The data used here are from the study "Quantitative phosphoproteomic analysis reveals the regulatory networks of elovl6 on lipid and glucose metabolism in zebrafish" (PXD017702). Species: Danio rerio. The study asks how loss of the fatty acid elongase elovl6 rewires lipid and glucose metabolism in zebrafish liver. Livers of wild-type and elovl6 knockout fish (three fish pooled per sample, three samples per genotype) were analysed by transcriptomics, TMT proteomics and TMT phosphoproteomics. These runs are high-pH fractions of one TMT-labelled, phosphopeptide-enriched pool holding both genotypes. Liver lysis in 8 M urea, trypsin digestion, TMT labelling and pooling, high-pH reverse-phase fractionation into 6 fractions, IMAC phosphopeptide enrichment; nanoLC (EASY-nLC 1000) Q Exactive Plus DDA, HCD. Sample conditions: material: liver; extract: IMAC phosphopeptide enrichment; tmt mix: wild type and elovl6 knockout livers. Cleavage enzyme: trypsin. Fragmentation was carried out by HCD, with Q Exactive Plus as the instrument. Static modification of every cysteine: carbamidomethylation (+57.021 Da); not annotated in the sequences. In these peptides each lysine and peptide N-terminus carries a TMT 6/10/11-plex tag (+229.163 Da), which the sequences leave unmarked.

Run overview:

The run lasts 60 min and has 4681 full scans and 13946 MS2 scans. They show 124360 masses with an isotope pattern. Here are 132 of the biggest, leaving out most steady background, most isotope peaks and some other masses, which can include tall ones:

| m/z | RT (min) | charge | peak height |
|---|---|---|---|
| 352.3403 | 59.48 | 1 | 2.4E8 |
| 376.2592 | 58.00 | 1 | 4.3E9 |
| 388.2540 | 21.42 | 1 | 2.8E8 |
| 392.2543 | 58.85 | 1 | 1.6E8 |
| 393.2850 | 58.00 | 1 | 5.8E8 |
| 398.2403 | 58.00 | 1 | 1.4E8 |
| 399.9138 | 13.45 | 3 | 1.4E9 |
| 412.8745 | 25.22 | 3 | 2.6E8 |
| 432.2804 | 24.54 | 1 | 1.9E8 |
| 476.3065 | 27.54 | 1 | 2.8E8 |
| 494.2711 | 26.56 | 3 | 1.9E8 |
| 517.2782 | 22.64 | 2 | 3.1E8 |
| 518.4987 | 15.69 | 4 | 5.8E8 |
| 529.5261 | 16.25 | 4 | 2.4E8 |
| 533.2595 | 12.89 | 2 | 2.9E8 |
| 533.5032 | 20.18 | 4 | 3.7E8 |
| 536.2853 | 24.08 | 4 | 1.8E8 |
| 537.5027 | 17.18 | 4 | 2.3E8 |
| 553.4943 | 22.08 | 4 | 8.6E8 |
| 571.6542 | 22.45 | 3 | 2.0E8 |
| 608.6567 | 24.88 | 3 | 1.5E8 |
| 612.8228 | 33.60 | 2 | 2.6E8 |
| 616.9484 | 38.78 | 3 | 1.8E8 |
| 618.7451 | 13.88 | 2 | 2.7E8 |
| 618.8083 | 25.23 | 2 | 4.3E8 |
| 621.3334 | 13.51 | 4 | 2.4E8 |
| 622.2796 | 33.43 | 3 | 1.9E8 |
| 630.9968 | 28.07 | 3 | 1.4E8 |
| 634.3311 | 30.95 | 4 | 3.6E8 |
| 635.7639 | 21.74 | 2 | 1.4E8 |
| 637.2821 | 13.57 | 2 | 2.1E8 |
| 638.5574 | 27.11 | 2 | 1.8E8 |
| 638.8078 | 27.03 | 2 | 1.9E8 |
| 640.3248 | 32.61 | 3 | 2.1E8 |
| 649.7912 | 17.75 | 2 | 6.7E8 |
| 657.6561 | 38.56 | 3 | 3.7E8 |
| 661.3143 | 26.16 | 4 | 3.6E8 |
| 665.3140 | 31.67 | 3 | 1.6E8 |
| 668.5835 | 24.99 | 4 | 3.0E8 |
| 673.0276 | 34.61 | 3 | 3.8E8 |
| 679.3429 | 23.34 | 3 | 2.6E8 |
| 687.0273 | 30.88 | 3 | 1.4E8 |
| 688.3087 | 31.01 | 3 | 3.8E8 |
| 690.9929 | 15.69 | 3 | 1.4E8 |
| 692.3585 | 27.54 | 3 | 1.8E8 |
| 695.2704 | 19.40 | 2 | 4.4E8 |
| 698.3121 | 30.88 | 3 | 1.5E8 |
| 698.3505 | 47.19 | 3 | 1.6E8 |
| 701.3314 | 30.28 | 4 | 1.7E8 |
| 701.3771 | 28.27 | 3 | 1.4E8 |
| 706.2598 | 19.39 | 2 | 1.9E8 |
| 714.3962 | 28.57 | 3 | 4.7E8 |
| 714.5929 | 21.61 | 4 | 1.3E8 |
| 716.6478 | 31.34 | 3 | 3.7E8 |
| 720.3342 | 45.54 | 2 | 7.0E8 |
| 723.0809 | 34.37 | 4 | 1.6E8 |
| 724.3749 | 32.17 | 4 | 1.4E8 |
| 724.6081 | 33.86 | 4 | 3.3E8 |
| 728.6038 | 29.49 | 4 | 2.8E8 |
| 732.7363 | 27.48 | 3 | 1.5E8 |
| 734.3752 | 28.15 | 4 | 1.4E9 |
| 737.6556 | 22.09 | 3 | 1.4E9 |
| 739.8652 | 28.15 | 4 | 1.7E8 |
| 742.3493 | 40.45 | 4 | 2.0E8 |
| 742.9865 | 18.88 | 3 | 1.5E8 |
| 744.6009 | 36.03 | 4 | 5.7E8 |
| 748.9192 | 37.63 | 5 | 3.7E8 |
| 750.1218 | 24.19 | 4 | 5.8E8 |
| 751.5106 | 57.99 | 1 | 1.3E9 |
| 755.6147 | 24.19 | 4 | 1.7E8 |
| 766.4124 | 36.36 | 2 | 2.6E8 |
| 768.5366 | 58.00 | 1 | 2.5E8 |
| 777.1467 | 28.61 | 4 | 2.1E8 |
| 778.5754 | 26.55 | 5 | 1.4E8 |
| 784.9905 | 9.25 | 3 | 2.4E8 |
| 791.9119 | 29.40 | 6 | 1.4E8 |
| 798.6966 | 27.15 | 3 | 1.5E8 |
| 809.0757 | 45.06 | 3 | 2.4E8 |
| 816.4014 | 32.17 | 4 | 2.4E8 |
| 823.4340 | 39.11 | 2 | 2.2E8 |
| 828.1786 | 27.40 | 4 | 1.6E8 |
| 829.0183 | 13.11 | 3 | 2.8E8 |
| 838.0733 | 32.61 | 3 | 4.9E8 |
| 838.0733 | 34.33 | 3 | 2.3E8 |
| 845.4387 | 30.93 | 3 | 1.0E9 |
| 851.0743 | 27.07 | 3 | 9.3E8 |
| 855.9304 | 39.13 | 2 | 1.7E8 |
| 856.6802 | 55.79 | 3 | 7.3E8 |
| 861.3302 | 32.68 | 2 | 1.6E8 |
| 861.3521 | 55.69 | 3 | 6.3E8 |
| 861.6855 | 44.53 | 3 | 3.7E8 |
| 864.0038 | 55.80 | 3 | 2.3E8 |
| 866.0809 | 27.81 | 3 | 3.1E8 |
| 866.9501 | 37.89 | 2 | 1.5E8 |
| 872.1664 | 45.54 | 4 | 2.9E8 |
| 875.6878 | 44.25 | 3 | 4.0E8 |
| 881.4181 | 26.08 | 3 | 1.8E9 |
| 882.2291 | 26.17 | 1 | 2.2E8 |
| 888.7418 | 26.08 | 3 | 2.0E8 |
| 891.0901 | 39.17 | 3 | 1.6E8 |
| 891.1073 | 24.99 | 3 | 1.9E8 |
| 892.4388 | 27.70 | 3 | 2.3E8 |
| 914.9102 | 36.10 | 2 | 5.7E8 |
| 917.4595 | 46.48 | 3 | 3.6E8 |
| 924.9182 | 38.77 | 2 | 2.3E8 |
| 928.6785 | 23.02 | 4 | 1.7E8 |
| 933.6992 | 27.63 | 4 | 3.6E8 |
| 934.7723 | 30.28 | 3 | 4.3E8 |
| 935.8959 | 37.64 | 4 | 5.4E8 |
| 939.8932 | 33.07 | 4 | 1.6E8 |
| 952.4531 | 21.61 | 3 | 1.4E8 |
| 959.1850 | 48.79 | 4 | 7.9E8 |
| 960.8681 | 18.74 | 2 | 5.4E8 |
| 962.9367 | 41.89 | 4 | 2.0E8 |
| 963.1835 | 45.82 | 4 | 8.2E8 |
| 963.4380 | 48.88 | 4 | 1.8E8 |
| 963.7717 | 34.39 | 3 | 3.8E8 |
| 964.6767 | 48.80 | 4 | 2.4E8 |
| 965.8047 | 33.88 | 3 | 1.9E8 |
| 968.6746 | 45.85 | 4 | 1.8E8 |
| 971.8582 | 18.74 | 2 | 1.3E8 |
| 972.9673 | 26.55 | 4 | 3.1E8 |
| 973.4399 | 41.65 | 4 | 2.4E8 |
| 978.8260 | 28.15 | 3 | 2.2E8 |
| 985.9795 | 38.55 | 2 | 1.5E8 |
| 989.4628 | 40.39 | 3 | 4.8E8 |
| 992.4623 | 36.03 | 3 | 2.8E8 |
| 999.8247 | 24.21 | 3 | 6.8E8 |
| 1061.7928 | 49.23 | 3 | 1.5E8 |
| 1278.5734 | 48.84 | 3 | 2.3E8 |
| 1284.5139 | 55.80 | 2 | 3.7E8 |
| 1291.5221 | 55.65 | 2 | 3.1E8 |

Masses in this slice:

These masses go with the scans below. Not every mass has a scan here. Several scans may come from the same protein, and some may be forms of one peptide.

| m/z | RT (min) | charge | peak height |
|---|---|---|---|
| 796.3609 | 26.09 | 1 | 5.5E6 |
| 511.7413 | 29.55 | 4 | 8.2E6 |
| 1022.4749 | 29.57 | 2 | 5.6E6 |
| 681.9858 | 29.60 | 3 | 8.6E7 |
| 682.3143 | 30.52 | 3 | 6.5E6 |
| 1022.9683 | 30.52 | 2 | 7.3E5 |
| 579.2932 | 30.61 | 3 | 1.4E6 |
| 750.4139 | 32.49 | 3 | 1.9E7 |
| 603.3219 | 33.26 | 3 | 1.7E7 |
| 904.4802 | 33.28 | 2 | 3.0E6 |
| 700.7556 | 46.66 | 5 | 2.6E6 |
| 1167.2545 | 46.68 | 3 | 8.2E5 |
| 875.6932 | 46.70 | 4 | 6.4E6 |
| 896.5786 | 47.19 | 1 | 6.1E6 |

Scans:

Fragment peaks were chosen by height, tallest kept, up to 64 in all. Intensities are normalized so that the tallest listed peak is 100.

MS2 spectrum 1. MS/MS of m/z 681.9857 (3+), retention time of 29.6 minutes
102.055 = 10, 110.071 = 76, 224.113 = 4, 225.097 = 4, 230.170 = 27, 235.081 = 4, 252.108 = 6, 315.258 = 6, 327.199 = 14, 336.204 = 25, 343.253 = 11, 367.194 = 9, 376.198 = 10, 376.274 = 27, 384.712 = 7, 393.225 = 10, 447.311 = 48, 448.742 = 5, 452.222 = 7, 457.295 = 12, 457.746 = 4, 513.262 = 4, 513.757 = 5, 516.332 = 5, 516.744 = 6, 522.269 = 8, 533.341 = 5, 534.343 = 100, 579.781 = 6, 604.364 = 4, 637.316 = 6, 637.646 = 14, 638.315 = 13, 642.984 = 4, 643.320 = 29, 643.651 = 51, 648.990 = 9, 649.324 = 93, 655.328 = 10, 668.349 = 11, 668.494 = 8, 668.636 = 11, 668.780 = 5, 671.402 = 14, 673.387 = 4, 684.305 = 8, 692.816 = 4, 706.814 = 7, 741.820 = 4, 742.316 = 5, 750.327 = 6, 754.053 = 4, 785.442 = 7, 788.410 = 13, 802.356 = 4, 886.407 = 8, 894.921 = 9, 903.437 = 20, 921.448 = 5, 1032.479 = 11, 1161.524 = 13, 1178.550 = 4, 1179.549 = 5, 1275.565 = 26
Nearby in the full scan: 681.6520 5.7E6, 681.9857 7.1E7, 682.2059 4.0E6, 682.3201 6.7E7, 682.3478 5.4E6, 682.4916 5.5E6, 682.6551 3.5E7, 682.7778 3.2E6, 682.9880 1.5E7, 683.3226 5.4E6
Peptide matches:
  LNFS[+79.9663]DDEENHSAK - 99%
Source protein: Protein PRRC2C (prrc2c, A0ACD6B7S9)
Peak labels:
mz,ion
376.274,y1
447.311,y2
534.343,y3
671.402,y4
336.204,y4 2+
785.442,y5
393.225,y5 2+
457.746,y6 2+
522.269,y7 2+
579.781,y8 2+
343.253,b1
457.295,b2
604.364,b3
516.332,y3-H2O
327.199,y4-H2O 2+
384.712,y5-NH3 2+
448.742,y6-H2O 2+
513.262,y7-H2O 2+
513.757,y7-NH3 2+
802.356,y12-H3PO4 2+
673.387,b4-H3PO4
788.410,b5-H3PO4
903.437,b6-H3PO4
1032.479,b7-H3PO4
1161.524,b8-H3PO4
1275.565,b9-H3PO4
706.814,b10-H3PO4 2+
750.327,b11-H3PO4 2+
315.258,a1
649.324,parent-H3PO4 3+
224.113,internal NH-CO
225.097,internal HS
252.108,internal NH
102.055,immonium E
110.071,immonium H
230.170,intact tag

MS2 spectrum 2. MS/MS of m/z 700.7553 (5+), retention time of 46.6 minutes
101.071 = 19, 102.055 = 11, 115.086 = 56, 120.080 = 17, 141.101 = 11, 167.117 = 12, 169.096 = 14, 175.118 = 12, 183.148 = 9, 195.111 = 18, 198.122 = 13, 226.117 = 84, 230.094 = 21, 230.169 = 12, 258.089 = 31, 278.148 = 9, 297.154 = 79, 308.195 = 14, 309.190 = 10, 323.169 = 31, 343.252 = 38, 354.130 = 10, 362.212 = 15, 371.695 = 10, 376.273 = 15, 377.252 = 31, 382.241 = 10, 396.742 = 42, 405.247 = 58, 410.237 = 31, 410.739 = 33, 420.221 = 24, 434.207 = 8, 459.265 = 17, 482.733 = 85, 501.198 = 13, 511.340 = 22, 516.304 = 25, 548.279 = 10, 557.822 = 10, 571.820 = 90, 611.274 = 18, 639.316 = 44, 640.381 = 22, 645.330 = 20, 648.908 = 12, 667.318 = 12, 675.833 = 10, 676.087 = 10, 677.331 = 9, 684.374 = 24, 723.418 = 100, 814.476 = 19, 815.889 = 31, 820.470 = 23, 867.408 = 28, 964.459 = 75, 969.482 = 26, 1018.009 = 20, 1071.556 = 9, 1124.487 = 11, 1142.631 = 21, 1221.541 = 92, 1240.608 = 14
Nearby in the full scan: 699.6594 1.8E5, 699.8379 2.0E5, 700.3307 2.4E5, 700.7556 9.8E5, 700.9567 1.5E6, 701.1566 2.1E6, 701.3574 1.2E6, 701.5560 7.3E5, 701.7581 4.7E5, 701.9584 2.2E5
Peptide matches:
  LPAET[+79.9663]PPPQPQPPPLPAQLPCPPMPTHER - 99%
Source protein: Protein PRRC2C (prrc2c, A0ACD6B7S9)
Peak labels:
mz,ion
175.118,y1
639.316,y5
867.408,y7
434.207,y7 2+
964.459,y8
482.733,y8 2+
1124.487,y9
1221.541,y10
611.274,y10 2+
815.889,y14 2+
969.482,y17 2+
1018.009,y18 2+
343.252,b1
511.340,b3
640.381,b4
1240.608,b9
723.418,b5-H3PO4
820.470,b6-H3PO4
1142.631,b9-H3PO4
297.154,internal PAQ
308.195,internal PPL
323.169,internal PPQ
405.247,internal PPPL
410.237,internal LPAQ
420.221,internal PPPQ
548.279,internal PPQPQ
645.330,internal PPPQPQ
667.318,internal PAQLPC
101.071,immonium Q
102.055,immonium E
230.169,intact tag

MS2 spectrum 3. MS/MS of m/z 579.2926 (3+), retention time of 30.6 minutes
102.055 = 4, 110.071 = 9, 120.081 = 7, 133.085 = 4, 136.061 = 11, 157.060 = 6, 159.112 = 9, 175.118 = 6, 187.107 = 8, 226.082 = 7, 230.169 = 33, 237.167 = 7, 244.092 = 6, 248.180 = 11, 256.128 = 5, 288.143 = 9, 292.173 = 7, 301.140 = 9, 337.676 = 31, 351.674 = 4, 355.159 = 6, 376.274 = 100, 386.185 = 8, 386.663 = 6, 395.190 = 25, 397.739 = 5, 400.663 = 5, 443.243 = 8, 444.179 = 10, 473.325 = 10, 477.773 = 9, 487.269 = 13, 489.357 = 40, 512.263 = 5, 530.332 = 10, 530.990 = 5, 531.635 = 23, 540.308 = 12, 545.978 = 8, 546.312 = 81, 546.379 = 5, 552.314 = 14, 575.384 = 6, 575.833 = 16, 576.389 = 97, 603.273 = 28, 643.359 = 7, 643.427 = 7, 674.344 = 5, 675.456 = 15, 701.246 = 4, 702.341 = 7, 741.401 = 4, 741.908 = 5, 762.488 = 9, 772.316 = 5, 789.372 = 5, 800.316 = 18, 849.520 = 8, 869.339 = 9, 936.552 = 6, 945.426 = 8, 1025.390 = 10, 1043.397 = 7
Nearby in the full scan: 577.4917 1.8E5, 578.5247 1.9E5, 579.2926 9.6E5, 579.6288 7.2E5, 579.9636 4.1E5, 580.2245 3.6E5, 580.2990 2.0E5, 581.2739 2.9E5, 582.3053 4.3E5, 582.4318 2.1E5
Peptide matches:
  S[+79.9663]GSCVSSSVSLK - 50%
  SGS[+79.9663]CVSSSVSLK - 45%
The peaks do not settle the modification site.
Source protein: NACHT, LRR and PYD domains-containing protein 3-like isoform X1 (LOC137491375, A0AB32TTL2)
Peak labels (best match):
mz,ion
376.274,y1
489.357,y2
576.389,y3
675.456,y4
762.488,y5
849.520,y6
936.552,y7
701.246,b4
800.316,b5
443.243,b3-H3PO4
603.273,b4-H3PO4
702.341,b5-H3PO4
789.372,b6-H3PO4
869.339,b6-H2O
1043.397,b8-H2O
159.112,internal VS-CO
187.107,internal VS
230.169,intact tag

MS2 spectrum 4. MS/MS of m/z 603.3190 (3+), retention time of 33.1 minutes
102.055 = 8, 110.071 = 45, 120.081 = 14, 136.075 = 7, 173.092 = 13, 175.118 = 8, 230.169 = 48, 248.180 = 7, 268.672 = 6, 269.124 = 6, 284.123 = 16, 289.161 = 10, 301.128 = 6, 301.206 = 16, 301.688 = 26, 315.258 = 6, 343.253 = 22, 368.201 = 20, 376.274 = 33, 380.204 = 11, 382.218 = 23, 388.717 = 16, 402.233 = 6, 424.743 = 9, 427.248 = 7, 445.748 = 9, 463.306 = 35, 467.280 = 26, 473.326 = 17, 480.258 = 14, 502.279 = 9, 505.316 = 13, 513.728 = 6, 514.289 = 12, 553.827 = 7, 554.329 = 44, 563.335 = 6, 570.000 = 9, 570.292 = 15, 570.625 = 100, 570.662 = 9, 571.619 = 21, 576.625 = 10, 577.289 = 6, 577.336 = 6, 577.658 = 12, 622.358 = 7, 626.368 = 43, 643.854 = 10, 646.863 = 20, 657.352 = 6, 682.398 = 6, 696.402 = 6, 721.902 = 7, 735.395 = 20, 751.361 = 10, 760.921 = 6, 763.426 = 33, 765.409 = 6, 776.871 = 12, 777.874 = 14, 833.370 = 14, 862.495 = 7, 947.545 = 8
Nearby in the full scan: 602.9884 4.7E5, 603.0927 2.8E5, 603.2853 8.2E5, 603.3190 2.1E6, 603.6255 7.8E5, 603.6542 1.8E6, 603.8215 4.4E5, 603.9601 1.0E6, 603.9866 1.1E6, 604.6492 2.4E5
Peptide matches:
  APS[+79.9663]PGNIVHYSK - 90%
Source protein: Protein PRRC2C (prrc2c, A0ACD6B7S9)
Peak labels:
mz,ion
376.274,y1
463.306,y2
626.368,y3
763.426,y4
382.218,y4 2+
862.495,y5
301.206,b1
833.370,b6
467.280,b3-H3PO4
735.395,b6-H3PO4
947.545,b8-H3PO4
570.662,parent-H3PO4 3+
269.124,internal PGN
110.071,immonium H
136.075,immonium Y
230.169,intact tag

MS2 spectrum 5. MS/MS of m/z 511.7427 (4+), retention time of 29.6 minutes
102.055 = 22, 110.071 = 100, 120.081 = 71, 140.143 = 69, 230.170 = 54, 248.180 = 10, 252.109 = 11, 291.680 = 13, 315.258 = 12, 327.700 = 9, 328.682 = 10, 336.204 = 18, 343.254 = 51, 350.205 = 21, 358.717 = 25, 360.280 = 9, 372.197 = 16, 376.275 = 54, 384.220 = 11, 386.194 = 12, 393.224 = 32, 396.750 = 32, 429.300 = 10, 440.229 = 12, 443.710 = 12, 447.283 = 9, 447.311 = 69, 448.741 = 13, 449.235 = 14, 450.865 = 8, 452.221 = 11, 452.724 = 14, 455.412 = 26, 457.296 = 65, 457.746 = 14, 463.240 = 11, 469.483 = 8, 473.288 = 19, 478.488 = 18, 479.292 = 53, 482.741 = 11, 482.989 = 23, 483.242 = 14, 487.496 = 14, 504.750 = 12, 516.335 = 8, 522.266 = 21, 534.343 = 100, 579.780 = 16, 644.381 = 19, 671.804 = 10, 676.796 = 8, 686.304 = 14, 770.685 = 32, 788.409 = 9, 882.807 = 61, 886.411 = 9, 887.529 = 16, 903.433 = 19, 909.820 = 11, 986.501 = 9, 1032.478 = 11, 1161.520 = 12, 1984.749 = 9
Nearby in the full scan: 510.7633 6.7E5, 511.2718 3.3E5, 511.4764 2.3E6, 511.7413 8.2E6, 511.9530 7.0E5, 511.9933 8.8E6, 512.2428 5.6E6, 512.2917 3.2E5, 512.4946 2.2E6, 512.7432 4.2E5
Same neutral mass as scan 1, at another charge and at about the same time. Shared peaks include scan 1's y1, y2, y3, y4 2+, y5 2+, y6 2+, y7 2+ and y8 2+.
Peptide matches:
  LNFS[+79.9663]DDEENHSAK - 99%
Source protein: Protein PRRC2C (prrc2c, A0ACD6B7S9)
Peak labels:
mz,ion
376.275,y1
447.311,y2
534.343,y3
336.204,y4 2+
393.224,y5 2+
457.746,y6 2+
522.266,y7 2+
579.780,y8 2+
343.254,b1
457.296,b2
516.335,y3-H2O
384.220,y5-H2O 2+
448.741,y6-H2O 2+
449.235,y6-NH3 2+
671.804,y10-H3PO4 2+
788.409,b5-H3PO4
903.433,b6-H3PO4
1032.478,b7-H3PO4
1161.520,b8-H3PO4
315.258,a1
429.300,a2
252.109,internal NH
102.055,immonium E
110.071,immonium H
120.081,immonium F
230.170,intact tag

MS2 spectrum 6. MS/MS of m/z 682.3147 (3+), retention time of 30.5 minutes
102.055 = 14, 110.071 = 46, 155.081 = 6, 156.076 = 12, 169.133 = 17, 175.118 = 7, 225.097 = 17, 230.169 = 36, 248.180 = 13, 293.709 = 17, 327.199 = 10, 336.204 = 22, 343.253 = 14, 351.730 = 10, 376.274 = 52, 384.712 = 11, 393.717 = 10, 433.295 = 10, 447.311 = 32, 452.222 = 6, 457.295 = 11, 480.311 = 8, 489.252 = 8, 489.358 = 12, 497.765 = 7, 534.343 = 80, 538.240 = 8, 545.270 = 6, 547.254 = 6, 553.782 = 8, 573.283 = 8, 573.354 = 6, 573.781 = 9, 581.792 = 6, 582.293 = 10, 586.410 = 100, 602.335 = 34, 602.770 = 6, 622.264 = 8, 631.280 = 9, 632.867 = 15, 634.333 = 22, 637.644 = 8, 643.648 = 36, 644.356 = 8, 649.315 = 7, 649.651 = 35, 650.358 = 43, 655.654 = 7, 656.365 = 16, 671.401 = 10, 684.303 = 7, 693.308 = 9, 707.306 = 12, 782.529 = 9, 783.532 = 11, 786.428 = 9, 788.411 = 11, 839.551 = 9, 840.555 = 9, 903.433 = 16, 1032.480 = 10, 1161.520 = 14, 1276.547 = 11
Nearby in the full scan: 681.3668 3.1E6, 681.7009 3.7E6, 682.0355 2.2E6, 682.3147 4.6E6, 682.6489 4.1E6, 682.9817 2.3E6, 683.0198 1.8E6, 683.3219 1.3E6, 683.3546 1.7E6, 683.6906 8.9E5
Compared with scan 5, the neutral mass is about 0.98 Da heavier. Shared peaks include scan 5's b1, b2, y1, y2, y3 and y4 2+. Moved by the same mass, divided by the ion's charge: that scan's y5 2+ to 393.717.
Peptide matches:
  LNFS[+79.9663]DDEEN[+0.9840]HSAK - 90%
Source protein: Protein PRRC2C (prrc2c, A0ACD6B7S9)
Peak labels:
mz,ion
376.274,y1
447.311,y2
534.343,y3
671.401,y4
336.204,y4 2+
786.428,y5
393.717,y5 2+
343.253,b1
457.295,b2
327.199,y4-H2O 2+
384.712,y5-H2O 2+
788.411,b5-H3PO4
903.433,b6-H3PO4
1032.480,b7-H3PO4
1161.520,b8-H3PO4
1276.547,b9-H3PO4
707.306,b10-H3PO4 2+
649.651,parent-H3PO4 3+
102.055,immonium E
110.071,immonium H
230.169,intact tag

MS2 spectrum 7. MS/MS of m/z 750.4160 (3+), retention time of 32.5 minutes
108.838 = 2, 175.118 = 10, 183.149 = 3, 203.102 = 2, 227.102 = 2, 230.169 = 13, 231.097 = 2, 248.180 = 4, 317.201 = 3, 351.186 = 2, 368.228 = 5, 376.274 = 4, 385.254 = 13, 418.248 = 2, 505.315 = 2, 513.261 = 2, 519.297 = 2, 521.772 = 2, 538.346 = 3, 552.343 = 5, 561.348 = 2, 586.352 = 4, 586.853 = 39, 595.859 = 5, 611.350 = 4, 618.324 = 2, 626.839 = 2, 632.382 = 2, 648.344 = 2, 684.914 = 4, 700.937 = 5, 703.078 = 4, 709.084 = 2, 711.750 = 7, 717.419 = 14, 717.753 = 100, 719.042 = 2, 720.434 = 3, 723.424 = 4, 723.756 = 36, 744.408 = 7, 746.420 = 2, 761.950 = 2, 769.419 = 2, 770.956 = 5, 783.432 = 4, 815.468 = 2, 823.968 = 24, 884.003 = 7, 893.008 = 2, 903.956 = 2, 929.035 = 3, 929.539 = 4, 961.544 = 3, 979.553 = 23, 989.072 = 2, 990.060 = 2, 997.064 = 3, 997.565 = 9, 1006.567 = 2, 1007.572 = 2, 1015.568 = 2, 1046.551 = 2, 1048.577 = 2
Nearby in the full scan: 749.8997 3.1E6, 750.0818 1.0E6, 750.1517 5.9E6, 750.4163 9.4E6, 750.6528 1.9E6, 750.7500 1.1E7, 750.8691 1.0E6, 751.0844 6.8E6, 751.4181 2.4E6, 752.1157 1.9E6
Peptide matches:
  STTINKS[+79.9663]PVATPEPLR - 99%
Source protein: Interleukin-1 receptor-associated kinase 1 (irak1, F6NJE2)
Peak labels:
mz,ion
175.118,y1
385.254,y3
611.350,y5
783.432,y7
979.553,y9
317.201,b1
418.248,b2
519.297,b3
632.382,b4
746.420,b5
552.343,b6 2+
769.419,b10 2+
368.228,y3-NH3
961.544,y9-H2O
1048.577,y10-H3PO4
586.853,b7-H3PO4 2+
626.839,b7-H2O 2+
684.914,b9-H3PO4 2+
720.434,b10-H3PO4 2+
770.956,b11-H3PO4 2+
884.003,b13-H3PO4 2+
989.072,b15-H3PO4 2+
717.753,parent-H3PO4 3+
744.408,parent-H2O 3+
203.102,internal TT
227.102,internal PE
230.169,intact tag

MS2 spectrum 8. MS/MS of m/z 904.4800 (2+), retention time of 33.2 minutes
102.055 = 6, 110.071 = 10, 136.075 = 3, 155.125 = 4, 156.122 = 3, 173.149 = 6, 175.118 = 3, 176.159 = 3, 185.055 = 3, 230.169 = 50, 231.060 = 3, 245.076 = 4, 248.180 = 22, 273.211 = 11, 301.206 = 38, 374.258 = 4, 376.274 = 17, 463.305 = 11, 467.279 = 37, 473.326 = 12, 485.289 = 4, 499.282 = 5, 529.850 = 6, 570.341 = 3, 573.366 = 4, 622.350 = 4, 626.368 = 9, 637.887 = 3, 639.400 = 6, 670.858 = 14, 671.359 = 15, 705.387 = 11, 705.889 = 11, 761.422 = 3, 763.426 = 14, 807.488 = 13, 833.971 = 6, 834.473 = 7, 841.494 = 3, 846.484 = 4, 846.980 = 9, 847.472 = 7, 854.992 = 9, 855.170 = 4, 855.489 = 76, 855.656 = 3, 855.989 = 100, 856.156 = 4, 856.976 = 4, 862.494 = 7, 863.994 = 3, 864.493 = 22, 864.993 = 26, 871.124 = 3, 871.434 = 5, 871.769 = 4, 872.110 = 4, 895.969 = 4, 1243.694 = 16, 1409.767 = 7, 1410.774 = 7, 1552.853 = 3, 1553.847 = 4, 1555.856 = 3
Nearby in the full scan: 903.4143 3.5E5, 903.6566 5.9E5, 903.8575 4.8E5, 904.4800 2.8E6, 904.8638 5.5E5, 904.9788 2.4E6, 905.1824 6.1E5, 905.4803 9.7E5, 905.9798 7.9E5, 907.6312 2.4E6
Same neutral mass as scan 4, in a different charge state and at about the same time. Recurring here: scan 4's b1, y1, y2, y3, y4 and y5.
Peptide matches:
  APS[+79.9663]PGNIVHYSK - 99%
Source protein: Protein PRRC2C (prrc2c, A0ACD6B7S9)
Peak labels:
mz,ion
376.274,y1
463.305,y2
626.368,y3
763.426,y4
862.494,y5
1243.694,y9
622.350,y9 2+
301.206,b1
1409.767,y11-H3PO4
705.387,y11-H3PO4 2+
467.279,b3-H3PO4
273.211,a1
855.489,parent-H3PO4 2+
895.969,parent-NH3 2+
110.071,immonium H
136.075,immonium Y
230.169,intact tag
705.889,y11-H3PO4 2+ M+1
855.989,parent-H3PO4 2+ M+1
1410.774,y11-H3PO4 M+1

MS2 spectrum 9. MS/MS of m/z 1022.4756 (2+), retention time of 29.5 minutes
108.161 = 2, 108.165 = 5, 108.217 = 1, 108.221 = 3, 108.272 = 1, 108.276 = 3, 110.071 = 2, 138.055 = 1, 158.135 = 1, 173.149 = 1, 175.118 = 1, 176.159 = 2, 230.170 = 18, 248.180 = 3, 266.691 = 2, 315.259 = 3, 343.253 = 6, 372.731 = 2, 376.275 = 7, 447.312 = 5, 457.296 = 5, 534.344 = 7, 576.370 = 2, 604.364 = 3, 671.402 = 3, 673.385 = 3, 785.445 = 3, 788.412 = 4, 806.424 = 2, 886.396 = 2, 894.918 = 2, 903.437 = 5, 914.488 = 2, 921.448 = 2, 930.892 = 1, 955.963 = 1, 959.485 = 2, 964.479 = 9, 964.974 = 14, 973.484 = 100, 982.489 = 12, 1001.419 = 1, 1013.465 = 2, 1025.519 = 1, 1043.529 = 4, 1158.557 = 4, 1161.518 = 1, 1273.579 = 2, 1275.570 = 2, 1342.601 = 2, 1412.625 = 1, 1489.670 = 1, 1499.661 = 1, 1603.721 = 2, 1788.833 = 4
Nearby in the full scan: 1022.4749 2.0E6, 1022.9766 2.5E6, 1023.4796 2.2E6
Same neutral mass as scan 1, in a different charge state and at about the same time. Recurring here: scan 1's b1, b2, b3, y1, y2, y3, y4 and y5.
Peptide matches:
  LNFS[+79.9663]DDEENHSAK - 99%
Source protein: Protein PRRC2C (prrc2c, A0ACD6B7S9)
Peak labels:
mz,ion
376.275,y1
447.312,y2
534.344,y3
671.402,y4
785.445,y5
914.488,y6
1043.529,y7
1158.557,y8
1273.579,y9
343.253,b1
457.296,b2
604.364,b3
886.396,b5
1001.419,b6
1025.519,y7-H2O
1342.601,y10-H3PO4
1489.670,y11-H3PO4
1603.721,y12-H3PO4
673.385,b4-H3PO4
788.412,b5-H3PO4
903.437,b6-H3PO4
1161.518,b8-H3PO4
1275.570,b9-H3PO4
1412.625,b10-H3PO4
1499.661,b11-H3PO4
315.259,a1
576.370,a3
973.484,parent-H3PO4 2+
1013.465,parent-H2O 2+
110.071,immonium H
230.170,intact tag

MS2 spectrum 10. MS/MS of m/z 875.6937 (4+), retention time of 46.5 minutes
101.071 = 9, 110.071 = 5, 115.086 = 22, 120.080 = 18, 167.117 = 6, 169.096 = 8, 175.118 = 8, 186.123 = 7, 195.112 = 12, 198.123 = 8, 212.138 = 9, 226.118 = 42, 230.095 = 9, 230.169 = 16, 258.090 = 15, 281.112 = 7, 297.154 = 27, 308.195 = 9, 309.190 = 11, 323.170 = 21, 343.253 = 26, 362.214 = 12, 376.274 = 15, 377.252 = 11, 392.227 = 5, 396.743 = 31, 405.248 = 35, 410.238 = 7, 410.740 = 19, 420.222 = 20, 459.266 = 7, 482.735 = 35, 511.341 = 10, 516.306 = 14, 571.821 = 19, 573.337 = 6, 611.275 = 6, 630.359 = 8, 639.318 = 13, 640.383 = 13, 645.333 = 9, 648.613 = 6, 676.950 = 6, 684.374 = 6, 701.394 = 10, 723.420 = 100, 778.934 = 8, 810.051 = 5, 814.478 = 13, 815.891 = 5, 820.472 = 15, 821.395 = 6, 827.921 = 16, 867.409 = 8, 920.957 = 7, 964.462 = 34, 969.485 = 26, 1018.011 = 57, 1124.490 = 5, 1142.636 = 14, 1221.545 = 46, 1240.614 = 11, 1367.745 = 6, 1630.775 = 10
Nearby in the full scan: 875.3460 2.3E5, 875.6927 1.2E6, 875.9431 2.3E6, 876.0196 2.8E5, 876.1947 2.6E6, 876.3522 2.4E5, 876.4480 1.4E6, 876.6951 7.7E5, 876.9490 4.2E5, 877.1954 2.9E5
Same neutral mass as scan 2, in a different charge state and at about the same time. Recurring here: scan 2's y8, y8 2+, y9, y10, y10 2+, y14 2+, y17 2+ and y18 2+.
Peptide matches:
  LPAET[+79.9663]PPPQPQPPPLPAQLPCPPMPTHER - 99%
Source protein: Protein PRRC2C (prrc2c, A0ACD6B7S9)
Peak labels:
mz,ion
175.118,y1
639.318,y5
867.409,y7
964.462,y8
482.735,y8 2+
1124.490,y9
1221.545,y10
611.275,y10 2+
1630.775,y14
815.891,y14 2+
920.957,y16 2+
969.485,y17 2+
1018.011,y18 2+
343.253,b1
511.341,b3
640.383,b4
821.395,b5
1240.614,b9
723.420,b5-H3PO4
820.472,b6-H3PO4
1142.636,b9-H3PO4
1367.745,b11-H3PO4
167.117,internal PP-CO
169.096,internal PA
195.112,internal PP
198.123,internal PQ-CO
226.118,internal PQ
230.095,internal PC-CO
258.090,internal PC
297.154,internal PAQ
308.195,internal PPL
323.170,internal PPQ
405.248,internal PPPL
410.238,internal LPAQ
420.222,internal PPPQ
573.337,internal PPPLPA
630.359,internal PQPPPL
645.333,internal PPPQPQ
101.071,immonium Q
110.071,immonium H
230.169,intact tag

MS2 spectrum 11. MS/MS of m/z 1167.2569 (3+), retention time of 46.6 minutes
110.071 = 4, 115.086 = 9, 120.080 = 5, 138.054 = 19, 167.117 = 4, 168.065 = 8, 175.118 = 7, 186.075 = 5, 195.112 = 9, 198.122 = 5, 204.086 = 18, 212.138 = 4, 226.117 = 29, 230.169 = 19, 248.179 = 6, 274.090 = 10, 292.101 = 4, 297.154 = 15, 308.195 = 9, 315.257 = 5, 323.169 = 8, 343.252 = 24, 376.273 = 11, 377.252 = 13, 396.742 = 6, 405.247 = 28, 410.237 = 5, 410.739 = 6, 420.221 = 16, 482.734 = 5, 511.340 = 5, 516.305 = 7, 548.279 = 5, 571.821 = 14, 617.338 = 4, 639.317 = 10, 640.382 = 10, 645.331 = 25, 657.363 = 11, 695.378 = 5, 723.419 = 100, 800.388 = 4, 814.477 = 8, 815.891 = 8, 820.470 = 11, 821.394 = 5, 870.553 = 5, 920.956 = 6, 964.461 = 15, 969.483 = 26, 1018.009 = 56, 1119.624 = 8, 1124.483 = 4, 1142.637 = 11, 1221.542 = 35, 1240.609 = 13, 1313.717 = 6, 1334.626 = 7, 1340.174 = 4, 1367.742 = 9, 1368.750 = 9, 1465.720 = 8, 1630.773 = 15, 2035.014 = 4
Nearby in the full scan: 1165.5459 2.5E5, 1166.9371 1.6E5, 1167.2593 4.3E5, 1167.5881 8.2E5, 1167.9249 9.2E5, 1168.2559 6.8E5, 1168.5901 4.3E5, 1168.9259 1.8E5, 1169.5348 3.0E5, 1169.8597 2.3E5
Same neutral mass as scan 10, in a different charge state and at about the same time. Recurring here: scan 10's y8 2+, y9, y10, y14, y14 2+, y16 2+, y17 2+ and y18 2+.
Peptide matches:
  LPAET[+79.9663]PPPQPQPPPLPAQLPCPPMPTHER - 99%
Source protein: Protein PRRC2C (prrc2c, A0ACD6B7S9)
Peak labels:
mz,ion
175.118,y1
639.317,y5
964.461,y8
482.734,y8 2+
1124.483,y9
1221.542,y10
1334.626,y11
1630.773,y14
815.891,y14 2+
920.956,y16 2+
969.483,y17 2+
2035.014,y18
1018.009,y18 2+
1340.174,y24 2+
343.252,b1
511.340,b3
640.382,b4
821.394,b5
1240.609,b9
1465.720,b11
723.419,b5-H3PO4
820.470,b6-H3PO4
1142.637,b9-H3PO4
1367.742,b11-H3PO4
315.257,a1
167.117,internal PP-CO
195.112,internal PP
198.122,internal PQ-CO
226.117,internal PQ
297.154,internal PAQ
308.195,internal PPL
323.169,internal PPQ
405.247,internal PPPL
410.237,internal LPAQ
420.221,internal PPPQ
548.279,internal PPQPQ
645.331,internal PPPQPQ
110.071,immonium H
230.169,intact tag
1368.750,b11-H3PO4 M+1

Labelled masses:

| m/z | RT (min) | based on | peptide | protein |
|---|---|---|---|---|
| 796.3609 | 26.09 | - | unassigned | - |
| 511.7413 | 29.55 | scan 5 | LNFS[+79.9663]DDEENHSAK | prrc2c |
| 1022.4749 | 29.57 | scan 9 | LNFS[+79.9663]DDEENHSAK | prrc2c |
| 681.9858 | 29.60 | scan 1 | LNFS[+79.9663]DDEENHSAK | prrc2c |
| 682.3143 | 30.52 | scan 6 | LNFS[+79.9663]DDEEN[+0.9840]HSAK | prrc2c |
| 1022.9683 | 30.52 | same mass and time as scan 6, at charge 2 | LNFS[+79.9663]DDEEN[+0.9840]HSAK | prrc2c |
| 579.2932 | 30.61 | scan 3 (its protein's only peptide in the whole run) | S[+79.9663]GSCVSSSVSLK (site uncertain) | NACHT, LRR and PYD domains-containing protein 3-like isoform X1 (A0AB32TTL2) (rests on one peptide) |
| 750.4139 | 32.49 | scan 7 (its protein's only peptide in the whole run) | STTINKS[+79.9663]PVATPEPLR | irak1 (rests on one peptide) |
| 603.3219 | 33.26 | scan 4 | APS[+79.9663]PGNIVHYSK | prrc2c |
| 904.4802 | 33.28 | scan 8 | APS[+79.9663]PGNIVHYSK | prrc2c |
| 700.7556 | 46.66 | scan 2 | LPAET[+79.9663]PPPQPQPPPLPAQLPCPPMPTHER | prrc2c |
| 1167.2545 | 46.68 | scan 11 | LPAET[+79.9663]PPPQPQPPPLPAQLPCPPMPTHER | prrc2c |
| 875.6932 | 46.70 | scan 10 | LPAET[+79.9663]PPPQPQPPPLPAQLPCPPMPTHER | prrc2c |
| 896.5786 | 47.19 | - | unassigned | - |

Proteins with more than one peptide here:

- Scans 1, 2, 4, 5, 6, 8, 9, 10 and 11: 3 peptides of Protein PRRC2C (prrc2c, A0ACD6B7S9). These scans cover residues 360-372, 420-431 and 547-575 of its 2815 residues.